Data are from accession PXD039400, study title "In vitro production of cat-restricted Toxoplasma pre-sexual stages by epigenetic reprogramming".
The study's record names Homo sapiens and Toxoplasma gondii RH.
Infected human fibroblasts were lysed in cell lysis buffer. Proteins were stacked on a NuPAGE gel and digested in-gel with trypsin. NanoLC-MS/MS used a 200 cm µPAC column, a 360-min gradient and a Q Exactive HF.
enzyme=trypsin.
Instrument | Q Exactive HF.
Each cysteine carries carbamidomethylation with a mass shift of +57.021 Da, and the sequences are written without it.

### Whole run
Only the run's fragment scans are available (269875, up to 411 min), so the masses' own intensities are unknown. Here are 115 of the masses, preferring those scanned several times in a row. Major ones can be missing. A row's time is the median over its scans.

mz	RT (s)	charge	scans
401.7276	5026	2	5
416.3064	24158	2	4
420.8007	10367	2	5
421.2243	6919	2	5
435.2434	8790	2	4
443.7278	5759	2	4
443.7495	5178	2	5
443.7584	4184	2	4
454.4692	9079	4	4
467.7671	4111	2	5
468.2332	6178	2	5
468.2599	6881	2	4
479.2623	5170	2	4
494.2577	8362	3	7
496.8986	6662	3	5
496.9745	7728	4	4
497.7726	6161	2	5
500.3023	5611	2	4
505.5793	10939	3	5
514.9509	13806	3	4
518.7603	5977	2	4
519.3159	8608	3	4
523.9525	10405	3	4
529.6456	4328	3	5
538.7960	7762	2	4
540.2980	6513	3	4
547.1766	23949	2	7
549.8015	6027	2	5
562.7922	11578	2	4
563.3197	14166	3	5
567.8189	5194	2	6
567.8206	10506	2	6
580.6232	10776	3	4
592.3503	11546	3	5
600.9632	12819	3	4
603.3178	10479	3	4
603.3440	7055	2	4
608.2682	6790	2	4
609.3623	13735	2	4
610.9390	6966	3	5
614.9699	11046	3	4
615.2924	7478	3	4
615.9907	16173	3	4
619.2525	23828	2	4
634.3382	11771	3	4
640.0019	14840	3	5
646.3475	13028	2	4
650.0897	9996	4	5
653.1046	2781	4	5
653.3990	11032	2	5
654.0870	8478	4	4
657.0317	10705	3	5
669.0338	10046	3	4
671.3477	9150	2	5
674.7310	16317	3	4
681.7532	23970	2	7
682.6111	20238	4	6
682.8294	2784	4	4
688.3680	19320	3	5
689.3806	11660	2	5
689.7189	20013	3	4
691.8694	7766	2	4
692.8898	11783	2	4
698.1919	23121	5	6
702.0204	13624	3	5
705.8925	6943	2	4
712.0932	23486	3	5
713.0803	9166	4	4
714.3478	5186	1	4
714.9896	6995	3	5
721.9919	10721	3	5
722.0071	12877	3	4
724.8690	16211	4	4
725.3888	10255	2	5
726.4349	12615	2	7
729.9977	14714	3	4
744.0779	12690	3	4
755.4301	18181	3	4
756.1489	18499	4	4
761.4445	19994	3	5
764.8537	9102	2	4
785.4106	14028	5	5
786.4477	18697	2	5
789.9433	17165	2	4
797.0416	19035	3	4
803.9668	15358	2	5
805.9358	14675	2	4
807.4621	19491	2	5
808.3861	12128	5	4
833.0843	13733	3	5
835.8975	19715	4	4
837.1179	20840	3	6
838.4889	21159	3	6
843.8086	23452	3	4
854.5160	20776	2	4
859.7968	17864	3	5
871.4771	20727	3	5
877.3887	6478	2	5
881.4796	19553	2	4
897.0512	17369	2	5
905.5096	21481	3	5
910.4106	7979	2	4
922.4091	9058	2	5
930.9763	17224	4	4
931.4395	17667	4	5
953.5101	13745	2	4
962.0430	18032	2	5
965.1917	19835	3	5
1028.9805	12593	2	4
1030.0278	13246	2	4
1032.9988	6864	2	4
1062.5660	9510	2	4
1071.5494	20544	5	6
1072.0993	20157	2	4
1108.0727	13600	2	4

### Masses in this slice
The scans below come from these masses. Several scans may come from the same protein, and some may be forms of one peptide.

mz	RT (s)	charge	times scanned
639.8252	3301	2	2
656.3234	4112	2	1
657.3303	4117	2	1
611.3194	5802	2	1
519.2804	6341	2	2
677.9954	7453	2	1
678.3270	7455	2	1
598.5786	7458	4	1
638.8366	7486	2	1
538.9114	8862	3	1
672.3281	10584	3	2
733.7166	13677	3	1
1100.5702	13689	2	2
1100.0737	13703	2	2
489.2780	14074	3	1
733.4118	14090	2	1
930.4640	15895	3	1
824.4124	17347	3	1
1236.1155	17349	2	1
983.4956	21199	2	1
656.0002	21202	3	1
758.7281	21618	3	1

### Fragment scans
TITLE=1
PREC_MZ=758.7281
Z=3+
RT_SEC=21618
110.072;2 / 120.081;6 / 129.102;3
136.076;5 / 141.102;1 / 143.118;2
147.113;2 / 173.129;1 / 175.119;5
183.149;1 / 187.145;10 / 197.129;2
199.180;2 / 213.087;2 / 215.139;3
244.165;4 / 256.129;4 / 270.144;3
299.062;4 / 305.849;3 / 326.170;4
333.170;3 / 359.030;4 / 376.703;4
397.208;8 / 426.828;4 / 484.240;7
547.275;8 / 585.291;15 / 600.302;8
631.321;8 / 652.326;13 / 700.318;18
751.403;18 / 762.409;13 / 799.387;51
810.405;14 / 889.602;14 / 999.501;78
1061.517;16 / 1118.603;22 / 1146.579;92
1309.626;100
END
Possible peptides:
#1 TIPASPVEAVYFSIVDCLHR (0.90)
From: Putative cytidine and deoxycytidylate deaminase family, related protein (BN1205_074670, A0A125YNT6, Toxoplasma gondii)
Ions assigned:
1309.626  y10
1146.579  y9
999.501  y8
799.387  y6
700.318  y5
585.291  y4
187.145  a2
397.208  PVEA internal
120.081  immonium F
136.076  immonium Y
175.119  y1
326.170  PVE internal
256.129  PAS internal
215.139  b2
197.129  b2-18
110.072  immonium H

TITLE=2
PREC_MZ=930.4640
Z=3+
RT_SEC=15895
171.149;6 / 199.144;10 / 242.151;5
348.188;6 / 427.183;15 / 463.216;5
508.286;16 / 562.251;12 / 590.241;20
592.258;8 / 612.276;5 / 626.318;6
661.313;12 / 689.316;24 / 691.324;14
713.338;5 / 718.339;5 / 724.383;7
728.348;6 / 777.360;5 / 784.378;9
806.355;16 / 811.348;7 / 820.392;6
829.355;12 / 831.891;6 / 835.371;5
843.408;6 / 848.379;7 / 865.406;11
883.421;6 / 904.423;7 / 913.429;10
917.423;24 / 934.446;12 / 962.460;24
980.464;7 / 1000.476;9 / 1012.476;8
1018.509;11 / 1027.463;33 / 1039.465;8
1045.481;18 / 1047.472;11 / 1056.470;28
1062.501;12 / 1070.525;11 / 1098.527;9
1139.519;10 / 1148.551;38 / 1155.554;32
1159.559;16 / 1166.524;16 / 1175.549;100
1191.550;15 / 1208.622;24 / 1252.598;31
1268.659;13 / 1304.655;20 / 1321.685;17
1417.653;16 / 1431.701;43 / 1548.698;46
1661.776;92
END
Possible peptides:
#1 VVLQPDVDYVIDELEQKDVEDSNK (0.99)
From: Transmembrane protein (TGVEG_240570, A0A125YGZ1, Toxoplasma gondii)
Ions assigned:
1175.549  y20(2+)
1661.776  y14
1548.698  y13
689.316  PDVDYV internal
917.423  y8-17
962.460  y16(2+)
590.241  PDVDY internal
1045.481  y9-17
806.355  y7
1191.550  y10
427.183  PDVD internal
691.324  y6
1062.501  y9
934.446  y8
199.144  b2
592.258  y5
171.149  a2
348.188  y3
242.151  LQ internal
463.216  y4

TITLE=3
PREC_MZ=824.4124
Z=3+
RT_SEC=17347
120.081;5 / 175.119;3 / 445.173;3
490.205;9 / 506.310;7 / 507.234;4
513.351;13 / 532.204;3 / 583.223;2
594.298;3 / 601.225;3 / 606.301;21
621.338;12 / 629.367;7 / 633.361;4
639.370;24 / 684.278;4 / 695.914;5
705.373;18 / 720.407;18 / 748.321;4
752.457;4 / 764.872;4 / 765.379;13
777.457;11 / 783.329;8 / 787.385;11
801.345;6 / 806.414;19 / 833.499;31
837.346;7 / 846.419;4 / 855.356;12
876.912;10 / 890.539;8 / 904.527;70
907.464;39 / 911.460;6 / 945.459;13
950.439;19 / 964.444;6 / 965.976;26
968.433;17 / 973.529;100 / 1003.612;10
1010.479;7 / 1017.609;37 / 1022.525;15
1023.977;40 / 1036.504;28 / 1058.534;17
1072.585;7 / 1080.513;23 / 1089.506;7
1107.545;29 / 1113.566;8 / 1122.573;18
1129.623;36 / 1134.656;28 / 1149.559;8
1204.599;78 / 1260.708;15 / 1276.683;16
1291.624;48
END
Possible peptides:
#1 EADFSSFAILVSPAETTVVW[+31.9898]NR (0.90)
From: Uncharacterized protein (TGRH88_000540, A0A7J6KEM0, Toxoplasma gondii)
Ions assigned:
1204.599  y10
1291.624  y11
907.464  y7
1107.545  y9
1036.504  y8
606.301  y4
806.414  y6
950.439  b9-18
705.373  y5
968.433  b9
855.356  b8
490.205  y3-17
837.346  b8-18
120.081  immonium F
507.234  y3
532.204  b5-18
175.119  y1
445.173  b4-18
594.298  y10-17(2+)

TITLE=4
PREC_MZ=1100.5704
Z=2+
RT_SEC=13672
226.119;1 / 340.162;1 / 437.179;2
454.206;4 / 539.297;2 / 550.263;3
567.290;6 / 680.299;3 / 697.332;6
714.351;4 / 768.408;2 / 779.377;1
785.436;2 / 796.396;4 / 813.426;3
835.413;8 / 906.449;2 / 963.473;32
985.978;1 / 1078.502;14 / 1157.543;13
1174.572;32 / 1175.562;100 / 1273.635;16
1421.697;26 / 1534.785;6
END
Possible peptides:
#1 LVPQNNLFVPN[+0.9840]GAPVGEMFR (0.85)
#2 none of these (0.15)
From: Uncharacterized protein (TGRH88_000540, A0A7J6KEM0, Toxoplasma gondii)
Ions assigned:
1175.562  y11
963.473  y9
1421.697  y13
1078.502  y10
1157.543  y11-18
835.413  y7
1534.785  y14
567.290  PQNNL internal
454.206  PQNN internal
906.449  y8
340.162  PQN internal
985.978  y18-17(2+)
226.119  PQ internal

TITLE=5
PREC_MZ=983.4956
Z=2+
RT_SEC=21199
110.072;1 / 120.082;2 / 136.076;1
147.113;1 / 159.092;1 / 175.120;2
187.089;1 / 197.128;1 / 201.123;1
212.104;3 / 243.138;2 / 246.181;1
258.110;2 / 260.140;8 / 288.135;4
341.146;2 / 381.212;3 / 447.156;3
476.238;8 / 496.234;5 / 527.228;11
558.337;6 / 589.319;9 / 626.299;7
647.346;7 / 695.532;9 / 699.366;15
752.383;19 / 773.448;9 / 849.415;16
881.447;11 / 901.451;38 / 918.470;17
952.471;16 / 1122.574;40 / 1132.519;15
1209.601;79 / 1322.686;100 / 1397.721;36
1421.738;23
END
Possible peptides:
#1 TWEGAVLSGLAEYIDDVK (0.99)
From: Transmembrane protein (TGVEG_240570, A0A125YGZ1, Toxoplasma gondii)
Ions assigned:
1322.686  y12
1209.601  y11
1122.574  y10
901.451  b9
1421.738  y13
752.383  y6
952.471  y8
527.228  b5-18
589.319  y5
476.238  y4
260.140  a2
626.299  b6-18
288.135  b2
258.110  EGA internal
246.181  y2
147.113  y1
159.092  immonium W
201.123  LS internal
136.076  immonium Y

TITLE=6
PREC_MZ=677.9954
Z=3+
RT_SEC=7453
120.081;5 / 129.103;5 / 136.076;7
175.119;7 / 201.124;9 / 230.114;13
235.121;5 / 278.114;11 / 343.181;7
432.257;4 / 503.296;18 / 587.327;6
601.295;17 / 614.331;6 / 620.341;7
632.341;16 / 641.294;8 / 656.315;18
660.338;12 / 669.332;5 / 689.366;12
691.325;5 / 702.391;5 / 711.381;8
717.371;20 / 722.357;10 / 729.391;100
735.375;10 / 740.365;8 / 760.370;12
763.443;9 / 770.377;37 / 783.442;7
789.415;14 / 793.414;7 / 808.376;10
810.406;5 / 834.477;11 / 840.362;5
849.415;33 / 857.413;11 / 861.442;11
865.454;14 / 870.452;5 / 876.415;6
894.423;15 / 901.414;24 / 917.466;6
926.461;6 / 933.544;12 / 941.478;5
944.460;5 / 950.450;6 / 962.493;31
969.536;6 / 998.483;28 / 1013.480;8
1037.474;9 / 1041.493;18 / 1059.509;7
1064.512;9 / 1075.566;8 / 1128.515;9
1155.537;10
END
Possible peptides:
#1 GPVPHVFCFNM[+15.9949]PEASAVR isolated at M+1 (0.99)
From: Uncharacterized protein (TGRH88_000540, A0A7J6KEM0, Toxoplasma gondii)
Ions assigned:
729.391  y7
503.296  y5
1041.493  b9
632.341  y6
894.423  b8
230.114  ASA internal
1155.537  b10
711.381  y7-18
175.119  y1
614.331  y6-18
587.327  b6
926.461  y9-64
876.415  y8
120.081  immonium F
691.325  b12-18(2+)
432.257  y4

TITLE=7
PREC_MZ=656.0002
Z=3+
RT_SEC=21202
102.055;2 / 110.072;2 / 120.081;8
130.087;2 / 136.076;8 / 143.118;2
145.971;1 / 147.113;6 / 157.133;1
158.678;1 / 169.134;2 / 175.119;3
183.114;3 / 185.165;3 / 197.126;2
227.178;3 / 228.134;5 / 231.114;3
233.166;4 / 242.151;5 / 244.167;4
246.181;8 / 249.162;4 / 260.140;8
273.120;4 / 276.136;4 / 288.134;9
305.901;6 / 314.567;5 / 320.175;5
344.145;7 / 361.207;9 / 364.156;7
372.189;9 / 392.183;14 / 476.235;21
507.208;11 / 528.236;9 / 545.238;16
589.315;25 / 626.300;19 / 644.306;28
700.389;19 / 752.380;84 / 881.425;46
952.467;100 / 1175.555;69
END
The same neutral mass as scan 5, in a different charge state and at about the same time. Recurring here: that scan's b2, y1, y2, y4, y5, y6 and y8.
Possible peptides:
#1 TWEGAVLSGLAEYIDDVK (0.99)
From: Transmembrane protein (TGVEG_240570, A0A125YGZ1, Toxoplasma gondii)
Ions assigned:
952.467  y8
752.380  y6
881.425  y7
644.306  b6
589.315  y5
476.235  y4
626.300  b6-18
545.238  b5
392.183  YID internal
507.208  YIDD internal
288.134  b2
361.207  y3
136.076  immonium Y
246.181  y2
260.140  a2
344.145  IDD internal
147.113  y1
228.134  GAV internal
242.151  GLA internal
130.087  y1-17
102.055  immonium E

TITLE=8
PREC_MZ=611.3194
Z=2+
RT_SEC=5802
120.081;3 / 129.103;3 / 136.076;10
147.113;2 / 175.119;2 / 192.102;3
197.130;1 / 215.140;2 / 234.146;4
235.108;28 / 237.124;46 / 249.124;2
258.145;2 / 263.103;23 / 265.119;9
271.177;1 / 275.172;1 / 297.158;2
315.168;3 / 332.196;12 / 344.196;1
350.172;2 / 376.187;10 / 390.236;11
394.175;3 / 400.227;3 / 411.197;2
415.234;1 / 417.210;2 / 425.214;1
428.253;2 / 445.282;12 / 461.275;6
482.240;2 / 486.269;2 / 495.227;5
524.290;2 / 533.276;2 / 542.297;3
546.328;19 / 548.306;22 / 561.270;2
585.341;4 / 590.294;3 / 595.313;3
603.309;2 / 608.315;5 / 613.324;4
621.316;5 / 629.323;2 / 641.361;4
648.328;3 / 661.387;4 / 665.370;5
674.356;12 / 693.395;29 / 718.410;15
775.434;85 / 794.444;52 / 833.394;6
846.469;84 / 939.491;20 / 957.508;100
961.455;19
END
Possible peptides:
#1 TYYTFTLGQK (0.90)
From: Uncharacterized protein (TGRH88_000540, A0A7J6KEM0, Toxoplasma gondii)
Ions assigned:
957.508  y8
794.444  y7
237.124  a2
693.395  y6
939.491  y8-18
546.328  y5
332.196  y3
445.282  y4
136.076  immonium Y
265.119  b2
315.168  y3-17
120.081  immonium F
129.103  y1-18
428.253  y4-17
258.145  y2-17
147.113  y1
350.172  TFT internal
215.140  TL internal
249.124  TF internal
197.130  TL-18 internal
275.172  y2

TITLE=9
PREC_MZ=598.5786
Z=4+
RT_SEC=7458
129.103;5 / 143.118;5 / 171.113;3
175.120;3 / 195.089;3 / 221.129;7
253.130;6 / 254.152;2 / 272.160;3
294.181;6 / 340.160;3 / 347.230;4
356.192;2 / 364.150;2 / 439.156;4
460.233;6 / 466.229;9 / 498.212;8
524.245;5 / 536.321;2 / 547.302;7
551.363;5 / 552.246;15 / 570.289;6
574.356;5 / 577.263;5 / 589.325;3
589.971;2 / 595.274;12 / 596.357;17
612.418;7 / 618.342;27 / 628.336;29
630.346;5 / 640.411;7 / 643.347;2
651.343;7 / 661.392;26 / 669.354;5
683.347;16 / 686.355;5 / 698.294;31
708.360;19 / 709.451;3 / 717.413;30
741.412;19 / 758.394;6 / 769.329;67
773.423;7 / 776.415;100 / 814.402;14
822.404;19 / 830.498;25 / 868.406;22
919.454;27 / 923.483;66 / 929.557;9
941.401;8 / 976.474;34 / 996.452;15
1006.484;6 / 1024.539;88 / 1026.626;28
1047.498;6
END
Possible peptides:
#1 GHEDLPEYKPAKPVLVACVLR (0.99)
From: Uncharacterized protein (TGRH88_000540, A0A7J6KEM0, Toxoplasma gondii)
Ions assigned:
717.413  y6
1026.626  y9
618.342  y5
830.498  y7
683.347  b12(2+)
552.246  b5
929.557  y8
941.401  b8
547.302  y4
439.156  b4
195.089  b2
175.120  y1
Probable second peptide in the scan: GITFDSGGISIK, 2+, precursor 597.82. Ions: b2 171.113, b3 272.160, y3 347.230, y6 574.356, y7 661.392, y8 776.415, y9 923.483, y10 1024.539

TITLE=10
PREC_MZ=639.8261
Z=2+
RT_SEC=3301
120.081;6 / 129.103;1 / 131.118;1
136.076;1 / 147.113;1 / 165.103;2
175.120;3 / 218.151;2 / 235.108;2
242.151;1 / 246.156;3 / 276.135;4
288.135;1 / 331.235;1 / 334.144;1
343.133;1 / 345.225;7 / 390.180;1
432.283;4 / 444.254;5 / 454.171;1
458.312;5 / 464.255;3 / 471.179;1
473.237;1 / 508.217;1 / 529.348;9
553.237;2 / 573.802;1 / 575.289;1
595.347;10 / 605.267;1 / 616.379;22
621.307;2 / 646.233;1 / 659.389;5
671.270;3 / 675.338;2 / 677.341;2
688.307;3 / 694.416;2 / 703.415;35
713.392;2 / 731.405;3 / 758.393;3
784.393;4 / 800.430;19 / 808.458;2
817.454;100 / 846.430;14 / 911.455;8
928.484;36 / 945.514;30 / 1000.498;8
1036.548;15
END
Possible peptides:
#1 ADFQNSSAIVAR (0.99)
From: Uncharacterized protein (TGRH88_000540, A0A7J6KEM0, Toxoplasma gondii)
Ions assigned:
817.454  y8
928.484  y9-17
703.415  y7
945.514  y9
616.379  y6
800.430  y8-17
529.348  y5
345.225  y3
120.081  immonium F
458.312  y4
276.135  FQ internal
175.120  y1
464.255  y9-18(2+)
246.156  y2
334.144  b3
390.180  FQN internal

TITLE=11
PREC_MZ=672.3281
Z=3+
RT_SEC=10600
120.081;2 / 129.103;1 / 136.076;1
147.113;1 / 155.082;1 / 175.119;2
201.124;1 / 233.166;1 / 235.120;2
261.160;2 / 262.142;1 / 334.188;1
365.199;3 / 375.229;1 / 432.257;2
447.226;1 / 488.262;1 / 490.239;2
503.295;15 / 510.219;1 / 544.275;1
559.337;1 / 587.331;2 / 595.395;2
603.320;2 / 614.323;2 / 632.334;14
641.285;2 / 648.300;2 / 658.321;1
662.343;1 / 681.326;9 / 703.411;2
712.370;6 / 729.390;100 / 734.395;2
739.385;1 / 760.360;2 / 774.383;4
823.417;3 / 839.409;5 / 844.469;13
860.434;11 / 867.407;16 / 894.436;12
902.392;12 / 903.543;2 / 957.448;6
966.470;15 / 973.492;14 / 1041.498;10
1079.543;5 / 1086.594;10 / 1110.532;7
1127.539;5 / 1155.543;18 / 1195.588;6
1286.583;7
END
Possible peptides:
#1 GPVPHVFCFNMPEASAVR (0.99)
From: Uncharacterized protein (TGRH88_000540, A0A7J6KEM0, Toxoplasma gondii)
Ions assigned:
729.390  y7
1155.543  b10
503.295  y5
632.334  y6
894.436  b8
860.434  y8
1041.498  b9
1286.583  b11
957.448  y9-17
712.370  y7-17
365.199  y7(2+)
432.257  y4
120.081  immonium F
235.120  PH internal
734.395  b7
587.331  b6
175.119  y1
641.285  y11(2+)
614.323  y6-18
488.262  b5
559.337  a6
334.188  VPH internal
155.082  b2

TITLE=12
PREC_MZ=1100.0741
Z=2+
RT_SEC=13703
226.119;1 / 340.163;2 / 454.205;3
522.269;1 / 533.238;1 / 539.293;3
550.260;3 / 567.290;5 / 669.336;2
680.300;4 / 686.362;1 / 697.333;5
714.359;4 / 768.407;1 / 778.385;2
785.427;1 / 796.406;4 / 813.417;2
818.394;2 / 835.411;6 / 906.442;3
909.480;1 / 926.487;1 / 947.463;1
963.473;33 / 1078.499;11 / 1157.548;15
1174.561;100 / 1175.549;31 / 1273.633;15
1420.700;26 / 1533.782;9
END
Compared with scan 4, this peptide measures about 0.99 Da lighter. Recurring here: scan 4's y7, y8 and y9. Shifted by that mass: scan 4's y11 to 1174.561, y13 to 1420.700, y14 to 1533.782.
Possible peptides:
#1 LVPQNNLFVPNGAPVGEMFR (0.90)
From: Uncharacterized protein (TGRH88_000540, A0A7J6KEM0, Toxoplasma gondii)
Ions assigned:
1174.561  y11
963.473  y9
1420.700  y13
1157.548  y11-17
1273.633  y12
1533.782  y14
835.411  y7
567.290  PQNNL internal
714.359  PQNNLF internal
454.205  PQNN internal
906.442  y8
340.163  PQN internal
909.480  b8-17
226.119  PQ internal

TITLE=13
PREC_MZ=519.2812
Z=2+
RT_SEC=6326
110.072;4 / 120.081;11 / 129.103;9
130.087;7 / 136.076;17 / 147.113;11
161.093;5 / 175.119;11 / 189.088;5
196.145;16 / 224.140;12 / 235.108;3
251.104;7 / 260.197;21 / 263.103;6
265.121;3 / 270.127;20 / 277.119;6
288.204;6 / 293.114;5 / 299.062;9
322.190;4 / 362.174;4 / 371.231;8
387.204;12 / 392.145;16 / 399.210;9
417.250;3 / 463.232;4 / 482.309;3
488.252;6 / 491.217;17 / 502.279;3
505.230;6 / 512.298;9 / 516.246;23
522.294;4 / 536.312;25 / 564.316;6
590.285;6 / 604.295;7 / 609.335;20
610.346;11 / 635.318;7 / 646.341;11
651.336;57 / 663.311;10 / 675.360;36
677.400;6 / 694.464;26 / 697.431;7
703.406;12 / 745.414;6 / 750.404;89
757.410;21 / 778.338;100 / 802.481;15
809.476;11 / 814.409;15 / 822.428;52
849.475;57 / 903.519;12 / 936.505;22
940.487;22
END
Possible peptides:
#1 TSVVDFELK (0.99)
From: Transmembrane protein (TGVEG_240570, A0A125YGZ1, Toxoplasma gondii)
Ions assigned:
750.404  y6
849.475  y7
651.336  y5
536.312  y4
936.505  y8
260.197  y2
491.217  VDFE internal
392.145  DFE internal
147.113  y1
120.081  immonium F
129.103  y1-18
371.231  y3-18
130.087  y1-17
505.230  DFEL internal
161.093  a2
189.088  b2
362.174  VDF internal

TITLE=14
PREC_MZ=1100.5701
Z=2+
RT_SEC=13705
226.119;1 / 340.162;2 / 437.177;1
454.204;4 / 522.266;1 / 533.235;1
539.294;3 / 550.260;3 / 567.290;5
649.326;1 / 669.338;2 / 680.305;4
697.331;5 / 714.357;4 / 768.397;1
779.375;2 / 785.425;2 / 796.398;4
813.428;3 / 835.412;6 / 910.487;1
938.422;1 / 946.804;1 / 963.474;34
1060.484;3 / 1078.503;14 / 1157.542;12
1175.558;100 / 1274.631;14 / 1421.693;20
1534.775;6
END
Same precursor as scan 4. The peaks in common include that scan's y7, y9, y10, y11, y13 and y14.
Possible peptides:
#1 LVPQNNLFVPN[+0.9840]GAPVGEMFR (0.90)
From: Uncharacterized protein (TGRH88_000540, A0A7J6KEM0, Toxoplasma gondii)
Ions assigned:
1175.558  y11
963.474  y9
1421.693  y13
1078.503  y10
1274.631  y12
1157.542  y11-18
835.412  y7
1534.775  y14
567.290  PQNNL internal
454.204  PQNN internal
714.357  PQNNLF internal
1060.484  y10-18
340.162  PQN internal
649.326  b6-17
226.119  PQ internal

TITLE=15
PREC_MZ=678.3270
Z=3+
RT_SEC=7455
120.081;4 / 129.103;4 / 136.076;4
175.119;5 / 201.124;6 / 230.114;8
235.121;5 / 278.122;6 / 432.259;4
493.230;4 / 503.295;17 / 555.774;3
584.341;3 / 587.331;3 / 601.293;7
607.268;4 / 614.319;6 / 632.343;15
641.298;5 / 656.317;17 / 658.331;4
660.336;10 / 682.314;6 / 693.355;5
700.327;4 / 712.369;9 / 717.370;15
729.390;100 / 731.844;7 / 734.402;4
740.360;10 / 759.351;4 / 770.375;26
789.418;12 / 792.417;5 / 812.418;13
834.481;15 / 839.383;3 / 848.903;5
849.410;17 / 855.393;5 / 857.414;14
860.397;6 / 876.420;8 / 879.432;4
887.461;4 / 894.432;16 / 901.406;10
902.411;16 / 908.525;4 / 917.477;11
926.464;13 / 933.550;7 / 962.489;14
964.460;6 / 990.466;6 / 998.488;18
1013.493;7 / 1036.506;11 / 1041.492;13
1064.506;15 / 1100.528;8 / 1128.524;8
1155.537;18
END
Possible peptides:
#1 GPVPHVFCFNM[+15.9949]PEASAVR isolated at M+2 (0.99)
From: Uncharacterized protein (TGRH88_000540, A0A7J6KEM0, Toxoplasma gondii)
Ions assigned:
729.390  y7
1155.537  b10
503.295  y5
894.432  b8
632.343  y6
1041.492  b9
712.369  y7-17
876.420  y8
230.114  ASA internal
990.466  y9
614.319  y6-18
175.119  y1
734.402  b7
120.081  immonium F
700.327  b12(2+)
432.259  y4
587.331  b6

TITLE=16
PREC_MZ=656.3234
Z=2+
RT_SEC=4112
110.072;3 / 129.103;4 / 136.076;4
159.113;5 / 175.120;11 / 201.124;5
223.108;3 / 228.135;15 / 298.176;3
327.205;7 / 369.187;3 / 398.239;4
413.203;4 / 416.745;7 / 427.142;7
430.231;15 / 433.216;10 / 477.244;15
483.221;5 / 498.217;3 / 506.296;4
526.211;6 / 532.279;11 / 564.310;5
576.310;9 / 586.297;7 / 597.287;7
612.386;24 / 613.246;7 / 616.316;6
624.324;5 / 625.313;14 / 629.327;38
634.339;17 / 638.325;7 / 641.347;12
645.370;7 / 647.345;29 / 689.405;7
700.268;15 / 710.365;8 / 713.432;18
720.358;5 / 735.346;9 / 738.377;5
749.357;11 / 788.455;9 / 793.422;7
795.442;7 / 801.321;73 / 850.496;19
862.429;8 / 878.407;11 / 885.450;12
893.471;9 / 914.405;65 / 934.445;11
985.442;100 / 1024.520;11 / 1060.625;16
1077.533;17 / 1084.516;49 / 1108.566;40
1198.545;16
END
Possible peptides:
#1 INVAITSYCDR (0.99)
From: Transmembrane protein (TGVEG_240570, A0A125YGZ1, Toxoplasma gondii)
Ions assigned:
985.442  y8
801.321  y6
914.405  y7
1084.516  y9
1198.545  y10
228.135  b2
700.268  y5
175.120  y1
327.205  b3
613.246  y4
398.239  b4
136.076  immonium Y

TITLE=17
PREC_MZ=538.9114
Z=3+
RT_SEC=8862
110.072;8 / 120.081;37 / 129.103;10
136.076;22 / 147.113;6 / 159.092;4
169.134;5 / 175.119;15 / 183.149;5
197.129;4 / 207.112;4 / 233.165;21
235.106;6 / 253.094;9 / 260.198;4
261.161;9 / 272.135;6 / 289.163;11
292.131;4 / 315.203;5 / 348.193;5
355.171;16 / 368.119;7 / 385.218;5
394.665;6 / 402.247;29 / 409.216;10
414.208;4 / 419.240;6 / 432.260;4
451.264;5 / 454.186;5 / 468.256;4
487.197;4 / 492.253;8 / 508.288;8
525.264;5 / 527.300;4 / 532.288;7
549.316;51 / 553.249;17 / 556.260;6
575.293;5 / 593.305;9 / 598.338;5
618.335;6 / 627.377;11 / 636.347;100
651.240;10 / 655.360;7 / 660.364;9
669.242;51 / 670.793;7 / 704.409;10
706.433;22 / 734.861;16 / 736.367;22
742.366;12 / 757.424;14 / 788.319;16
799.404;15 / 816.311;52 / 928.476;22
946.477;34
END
Possible peptides:
#1 DSVDHDFYSFINR (0.99)
From: Transmembrane protein (TGVEG_240570, A0A125YGZ1, Toxoplasma gondii)
Ions assigned:
636.347  y5
816.311  b7
549.316  y4
669.242  b6
120.081  immonium F
946.477  y7
402.247  y3
136.076  immonium Y
928.476  y7-18
233.165  FI-28 internal
788.319  a7
799.404  y6
175.119  y1
289.163  y2
651.240  b6-18
253.094  DH internal
261.161  FI internal
110.072  immonium H
368.119  DHD internal
532.288  y4-17
618.335  y5-18
272.135  y2-17
235.106  SF internal
385.218  y3-17
348.193  SFI internal
207.112  SF-28 internal

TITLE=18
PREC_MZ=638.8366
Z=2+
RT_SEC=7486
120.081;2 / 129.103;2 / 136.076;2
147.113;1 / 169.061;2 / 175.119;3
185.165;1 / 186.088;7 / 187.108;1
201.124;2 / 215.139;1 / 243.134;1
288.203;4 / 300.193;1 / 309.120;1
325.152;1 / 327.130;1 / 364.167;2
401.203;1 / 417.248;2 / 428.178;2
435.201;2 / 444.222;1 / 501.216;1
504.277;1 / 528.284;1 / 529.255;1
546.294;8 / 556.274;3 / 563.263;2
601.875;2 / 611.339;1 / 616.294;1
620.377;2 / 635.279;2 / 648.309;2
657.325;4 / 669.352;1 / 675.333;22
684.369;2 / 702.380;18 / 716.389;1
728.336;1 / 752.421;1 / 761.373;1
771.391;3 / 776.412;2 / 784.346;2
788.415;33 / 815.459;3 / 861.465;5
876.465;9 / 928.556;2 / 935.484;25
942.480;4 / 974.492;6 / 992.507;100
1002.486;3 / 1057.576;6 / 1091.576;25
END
Possible peptides:
#1 ANVGFLEEEIR (0.90)
From: Transmembrane protein (TGVEG_240570, A0A125YGZ1, Toxoplasma gondii)
Ions assigned:
992.507  y8
788.415  y6
935.484  y7
1091.576  y9
675.333  y5
546.294  y4
186.088  b2
974.492  y8-18
657.325  y5-18
288.203  y2
771.391  y6-17
175.119  y1
417.248  y3
120.081  immonium F
169.061  b2-17
325.152  b4-17
528.284  y4-18
243.134  LE internal
215.139  LE-28 internal

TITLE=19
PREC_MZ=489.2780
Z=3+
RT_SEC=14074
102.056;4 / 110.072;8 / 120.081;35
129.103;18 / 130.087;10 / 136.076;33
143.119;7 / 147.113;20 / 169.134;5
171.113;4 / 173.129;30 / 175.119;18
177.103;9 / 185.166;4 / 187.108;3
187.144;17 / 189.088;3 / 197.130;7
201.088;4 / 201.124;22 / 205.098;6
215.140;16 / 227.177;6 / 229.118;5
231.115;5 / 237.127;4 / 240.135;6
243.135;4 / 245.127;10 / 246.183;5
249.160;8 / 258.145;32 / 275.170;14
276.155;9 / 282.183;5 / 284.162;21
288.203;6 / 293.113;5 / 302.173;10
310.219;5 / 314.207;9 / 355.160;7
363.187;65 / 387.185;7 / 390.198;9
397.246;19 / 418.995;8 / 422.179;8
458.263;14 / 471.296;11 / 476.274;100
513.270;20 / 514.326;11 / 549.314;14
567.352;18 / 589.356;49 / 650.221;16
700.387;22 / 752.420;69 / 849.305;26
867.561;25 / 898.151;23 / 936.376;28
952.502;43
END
Possible peptides:
#1 SLTLVAEYIISEK (0.99)
From: Uncharacterized protein (TGRH88_000540, A0A7J6KEM0, Toxoplasma gondii)
Ions assigned:
476.274  y4
752.420  y6
363.187  y3
589.356  y5
952.502  y8
136.076  immonium Y
258.145  y2-18
173.129  a2
201.124  b2
284.162  b3-18
147.113  y1
397.246  b4-18
567.352  b6-18
129.103  y1-18
187.144  LT-28 internal
215.140  LT internal
458.263  y4-18
514.326  b5
130.087  y1-17
302.173  b3
276.155  y2
314.207  TLV internal
143.119  VA-28 internal
197.130  LT-18 internal
227.177  II internal
293.113  EY internal
102.056  immonium E
201.088  AE internal
171.113  VA internal

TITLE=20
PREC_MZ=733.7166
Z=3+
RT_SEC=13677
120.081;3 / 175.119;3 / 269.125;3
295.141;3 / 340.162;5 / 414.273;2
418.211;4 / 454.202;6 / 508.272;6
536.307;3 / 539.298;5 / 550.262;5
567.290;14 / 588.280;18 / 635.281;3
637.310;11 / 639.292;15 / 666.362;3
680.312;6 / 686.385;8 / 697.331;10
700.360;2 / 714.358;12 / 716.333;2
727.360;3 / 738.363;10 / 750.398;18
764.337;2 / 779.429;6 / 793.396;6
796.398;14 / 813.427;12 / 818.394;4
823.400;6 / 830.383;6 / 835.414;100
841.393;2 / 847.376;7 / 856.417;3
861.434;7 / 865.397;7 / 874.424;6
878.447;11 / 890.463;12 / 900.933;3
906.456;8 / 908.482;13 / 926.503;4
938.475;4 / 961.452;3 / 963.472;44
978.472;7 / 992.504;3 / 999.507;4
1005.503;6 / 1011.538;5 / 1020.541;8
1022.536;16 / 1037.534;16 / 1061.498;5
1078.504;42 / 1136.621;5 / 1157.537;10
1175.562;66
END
Same neutral mass as scan 12, at another charge and at about the same time. Shared peaks include that scan's y7, y8 and y9.
Possible peptides:
#1 LVPQNNLFVPNGAPVGEMFR (0.90)
From: Uncharacterized protein (TGRH88_000540, A0A7J6KEM0, Toxoplasma gondii)
Ions assigned:
835.414  y7
963.472  y9
639.292  y5
567.290  PQNNL internal
714.358  PQNNLF internal
1157.537  y11-17
738.363  y6
906.456  y8
454.202  PQNN internal
340.162  PQN internal
418.211  y7(2+)
926.503  b8
818.394  y7-17
120.081  immonium F
269.125  PNG internal
175.119  y1
666.362  b6

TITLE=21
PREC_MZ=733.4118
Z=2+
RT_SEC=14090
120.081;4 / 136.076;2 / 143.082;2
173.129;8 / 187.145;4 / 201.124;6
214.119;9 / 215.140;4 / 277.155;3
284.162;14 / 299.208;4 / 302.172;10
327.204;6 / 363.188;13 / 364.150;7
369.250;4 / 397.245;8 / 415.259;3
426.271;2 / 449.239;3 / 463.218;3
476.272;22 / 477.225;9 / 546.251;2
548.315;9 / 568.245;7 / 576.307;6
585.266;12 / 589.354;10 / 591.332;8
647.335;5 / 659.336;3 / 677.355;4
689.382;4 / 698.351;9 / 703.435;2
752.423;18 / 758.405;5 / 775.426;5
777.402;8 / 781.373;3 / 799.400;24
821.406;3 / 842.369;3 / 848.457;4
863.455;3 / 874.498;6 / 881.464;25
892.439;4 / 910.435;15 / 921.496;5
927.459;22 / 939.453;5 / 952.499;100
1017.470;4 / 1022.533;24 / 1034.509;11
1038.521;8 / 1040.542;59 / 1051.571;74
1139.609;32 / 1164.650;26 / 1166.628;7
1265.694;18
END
The same neutral mass as scan 19, in a different charge state and at about the same time. Shared peaks include scan 19's b2, b3, y3, y4, y5, y6 and y8.
Possible peptides:
#1 SLTLVAEYIISEK (0.99)
From: Uncharacterized protein (TGRH88_000540, A0A7J6KEM0, Toxoplasma gondii)
Ions assigned:
952.499  y8
1051.571  y9
1164.650  y10
881.464  y7
476.272  y4
1265.694  y11
752.423  y6
284.162  b3-18
363.188  y3
589.354  y5
302.172  b3
397.245  b4-18
173.129  a2
364.150  AEY internal
201.124  b2
215.140  LT internal
187.145  LT-28 internal
415.259  b4
863.455  y7-18
463.218  VAEY internal
277.155  YI internal
136.076  immonium Y

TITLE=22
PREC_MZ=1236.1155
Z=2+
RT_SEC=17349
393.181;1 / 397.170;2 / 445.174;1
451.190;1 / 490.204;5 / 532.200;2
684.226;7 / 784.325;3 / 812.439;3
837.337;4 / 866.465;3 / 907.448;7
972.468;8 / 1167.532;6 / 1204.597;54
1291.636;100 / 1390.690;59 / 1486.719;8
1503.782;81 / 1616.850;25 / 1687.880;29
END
Possible peptides:
#1 EADFSSFAILVSPAETTVVW[+31.9898]NR (0.35)
#2 none of these (0.65)
From: Uncharacterized protein (TGRH88_000540, A0A7J6KEM0, Toxoplasma gondii), if the peptide is right
Ions assigned:
1291.636  y11
1503.782  y13
1390.690  y12
1204.597  y10
1687.880  y15
1616.850  y14
907.448  y7
490.204  y3-17
837.337  b8-18
784.325  b7
532.200  b5-18
445.174  b4-18

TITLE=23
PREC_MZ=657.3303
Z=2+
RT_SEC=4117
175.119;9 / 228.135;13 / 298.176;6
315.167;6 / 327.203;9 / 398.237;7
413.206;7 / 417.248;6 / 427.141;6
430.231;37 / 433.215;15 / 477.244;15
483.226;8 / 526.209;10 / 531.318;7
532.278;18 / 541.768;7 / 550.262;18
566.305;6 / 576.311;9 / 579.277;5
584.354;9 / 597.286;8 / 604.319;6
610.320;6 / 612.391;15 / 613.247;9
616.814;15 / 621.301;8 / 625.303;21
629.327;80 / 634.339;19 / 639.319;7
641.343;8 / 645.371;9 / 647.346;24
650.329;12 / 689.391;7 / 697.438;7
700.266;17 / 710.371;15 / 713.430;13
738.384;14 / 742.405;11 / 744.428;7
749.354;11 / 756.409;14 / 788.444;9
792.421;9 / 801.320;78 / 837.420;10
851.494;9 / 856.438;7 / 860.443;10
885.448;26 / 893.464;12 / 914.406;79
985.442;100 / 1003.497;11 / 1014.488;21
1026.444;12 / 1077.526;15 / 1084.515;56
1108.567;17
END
Possible peptides:
#1 INVAITSYCDR isolated at M+2 (0.99)
From: Transmembrane protein (TGVEG_240570, A0A125YGZ1, Toxoplasma gondii)
Ions assigned:
985.442  y8
914.406  y7
801.320  y6
1084.515  y9
228.135  b2
175.119  y1
327.203  b3
398.237  b4

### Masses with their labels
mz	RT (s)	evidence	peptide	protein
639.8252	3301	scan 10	ADFQNSSAIVAR	Uncharacterized protein (A0A7J6KEM0)
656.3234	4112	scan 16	INVAITSYCDR	Transmembrane protein (A0A125YGZ1)
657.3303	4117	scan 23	INVAITSYCDR isolated at M+2	Transmembrane protein (A0A125YGZ1)
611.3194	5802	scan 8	TYYTFTLGQK	Uncharacterized protein (A0A7J6KEM0)
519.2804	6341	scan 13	TSVVDFELK	Transmembrane protein (A0A125YGZ1)
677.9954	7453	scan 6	GPVPHVFCFNM[+15.9949]PEASAVR isolated at M+1	Uncharacterized protein (A0A7J6KEM0)
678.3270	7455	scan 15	GPVPHVFCFNM[+15.9949]PEASAVR isolated at M+2	Uncharacterized protein (A0A7J6KEM0)
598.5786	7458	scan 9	GHEDLPEYKPAKPVLVACVLR	Uncharacterized protein (A0A7J6KEM0)
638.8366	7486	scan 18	ANVGFLEEEIR	Transmembrane protein (A0A125YGZ1)
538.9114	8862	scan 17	DSVDHDFYSFINR	Transmembrane protein (A0A125YGZ1)
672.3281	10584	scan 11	GPVPHVFCFNMPEASAVR	Uncharacterized protein (A0A7J6KEM0)
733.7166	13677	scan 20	LVPQNNLFVPNGAPVGEMFR	Uncharacterized protein (A0A7J6KEM0)
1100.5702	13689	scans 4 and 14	LVPQNNLFVPN[+0.9840]GAPVGEMFR	Uncharacterized protein (A0A7J6KEM0)
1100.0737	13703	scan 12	LVPQNNLFVPNGAPVGEMFR	Uncharacterized protein (A0A7J6KEM0)
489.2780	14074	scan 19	SLTLVAEYIISEK	Uncharacterized protein (A0A7J6KEM0)
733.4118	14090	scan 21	SLTLVAEYIISEK	Uncharacterized protein (A0A7J6KEM0)
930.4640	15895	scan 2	VVLQPDVDYVIDELEQKDVEDSNK	Transmembrane protein (A0A125YGZ1)
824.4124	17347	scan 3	EADFSSFAILVSPAETTVVW[+31.9898]NR	Uncharacterized protein (A0A7J6KEM0)
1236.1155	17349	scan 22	EADFSSFAILVSPAETTVVW[+31.9898]NR (only a guess)	Uncharacterized protein (A0A7J6KEM0), if the peptide is right
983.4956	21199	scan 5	TWEGAVLSGLAEYIDDVK	Transmembrane protein (A0A125YGZ1)
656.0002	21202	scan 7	TWEGAVLSGLAEYIDDVK	Transmembrane protein (A0A125YGZ1)
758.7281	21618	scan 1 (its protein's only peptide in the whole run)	TIPASPVEAVYFSIVDCLHR	Putative cytidine and deoxycytidylate deaminase family, related protein (A0A125YNT6) (rests on one peptide)

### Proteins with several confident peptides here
- Scans 2, 5, 7, 13, 16, 17, 18 and 23: 6 peptides of Transmembrane protein (TGVEG_240570, A0A125YGZ1, Toxoplasma gondii). These scans cover residues 53-76, 192-204, 235-243, 356-366 and 371-399 of its 504 residues.
- Scans 3, 4, 6, 8, 9, 10, 11, 12, 14, 15, 19, 20 and 21: 7 peptides of Uncharacterized protein (TGRH88_000540, A0A7J6KEM0, Toxoplasma gondii). These scans cover residues 297-318, 363-380, 401-412, 440-460 and 544-586 of its 604 residues. Scan 22 may belong here too.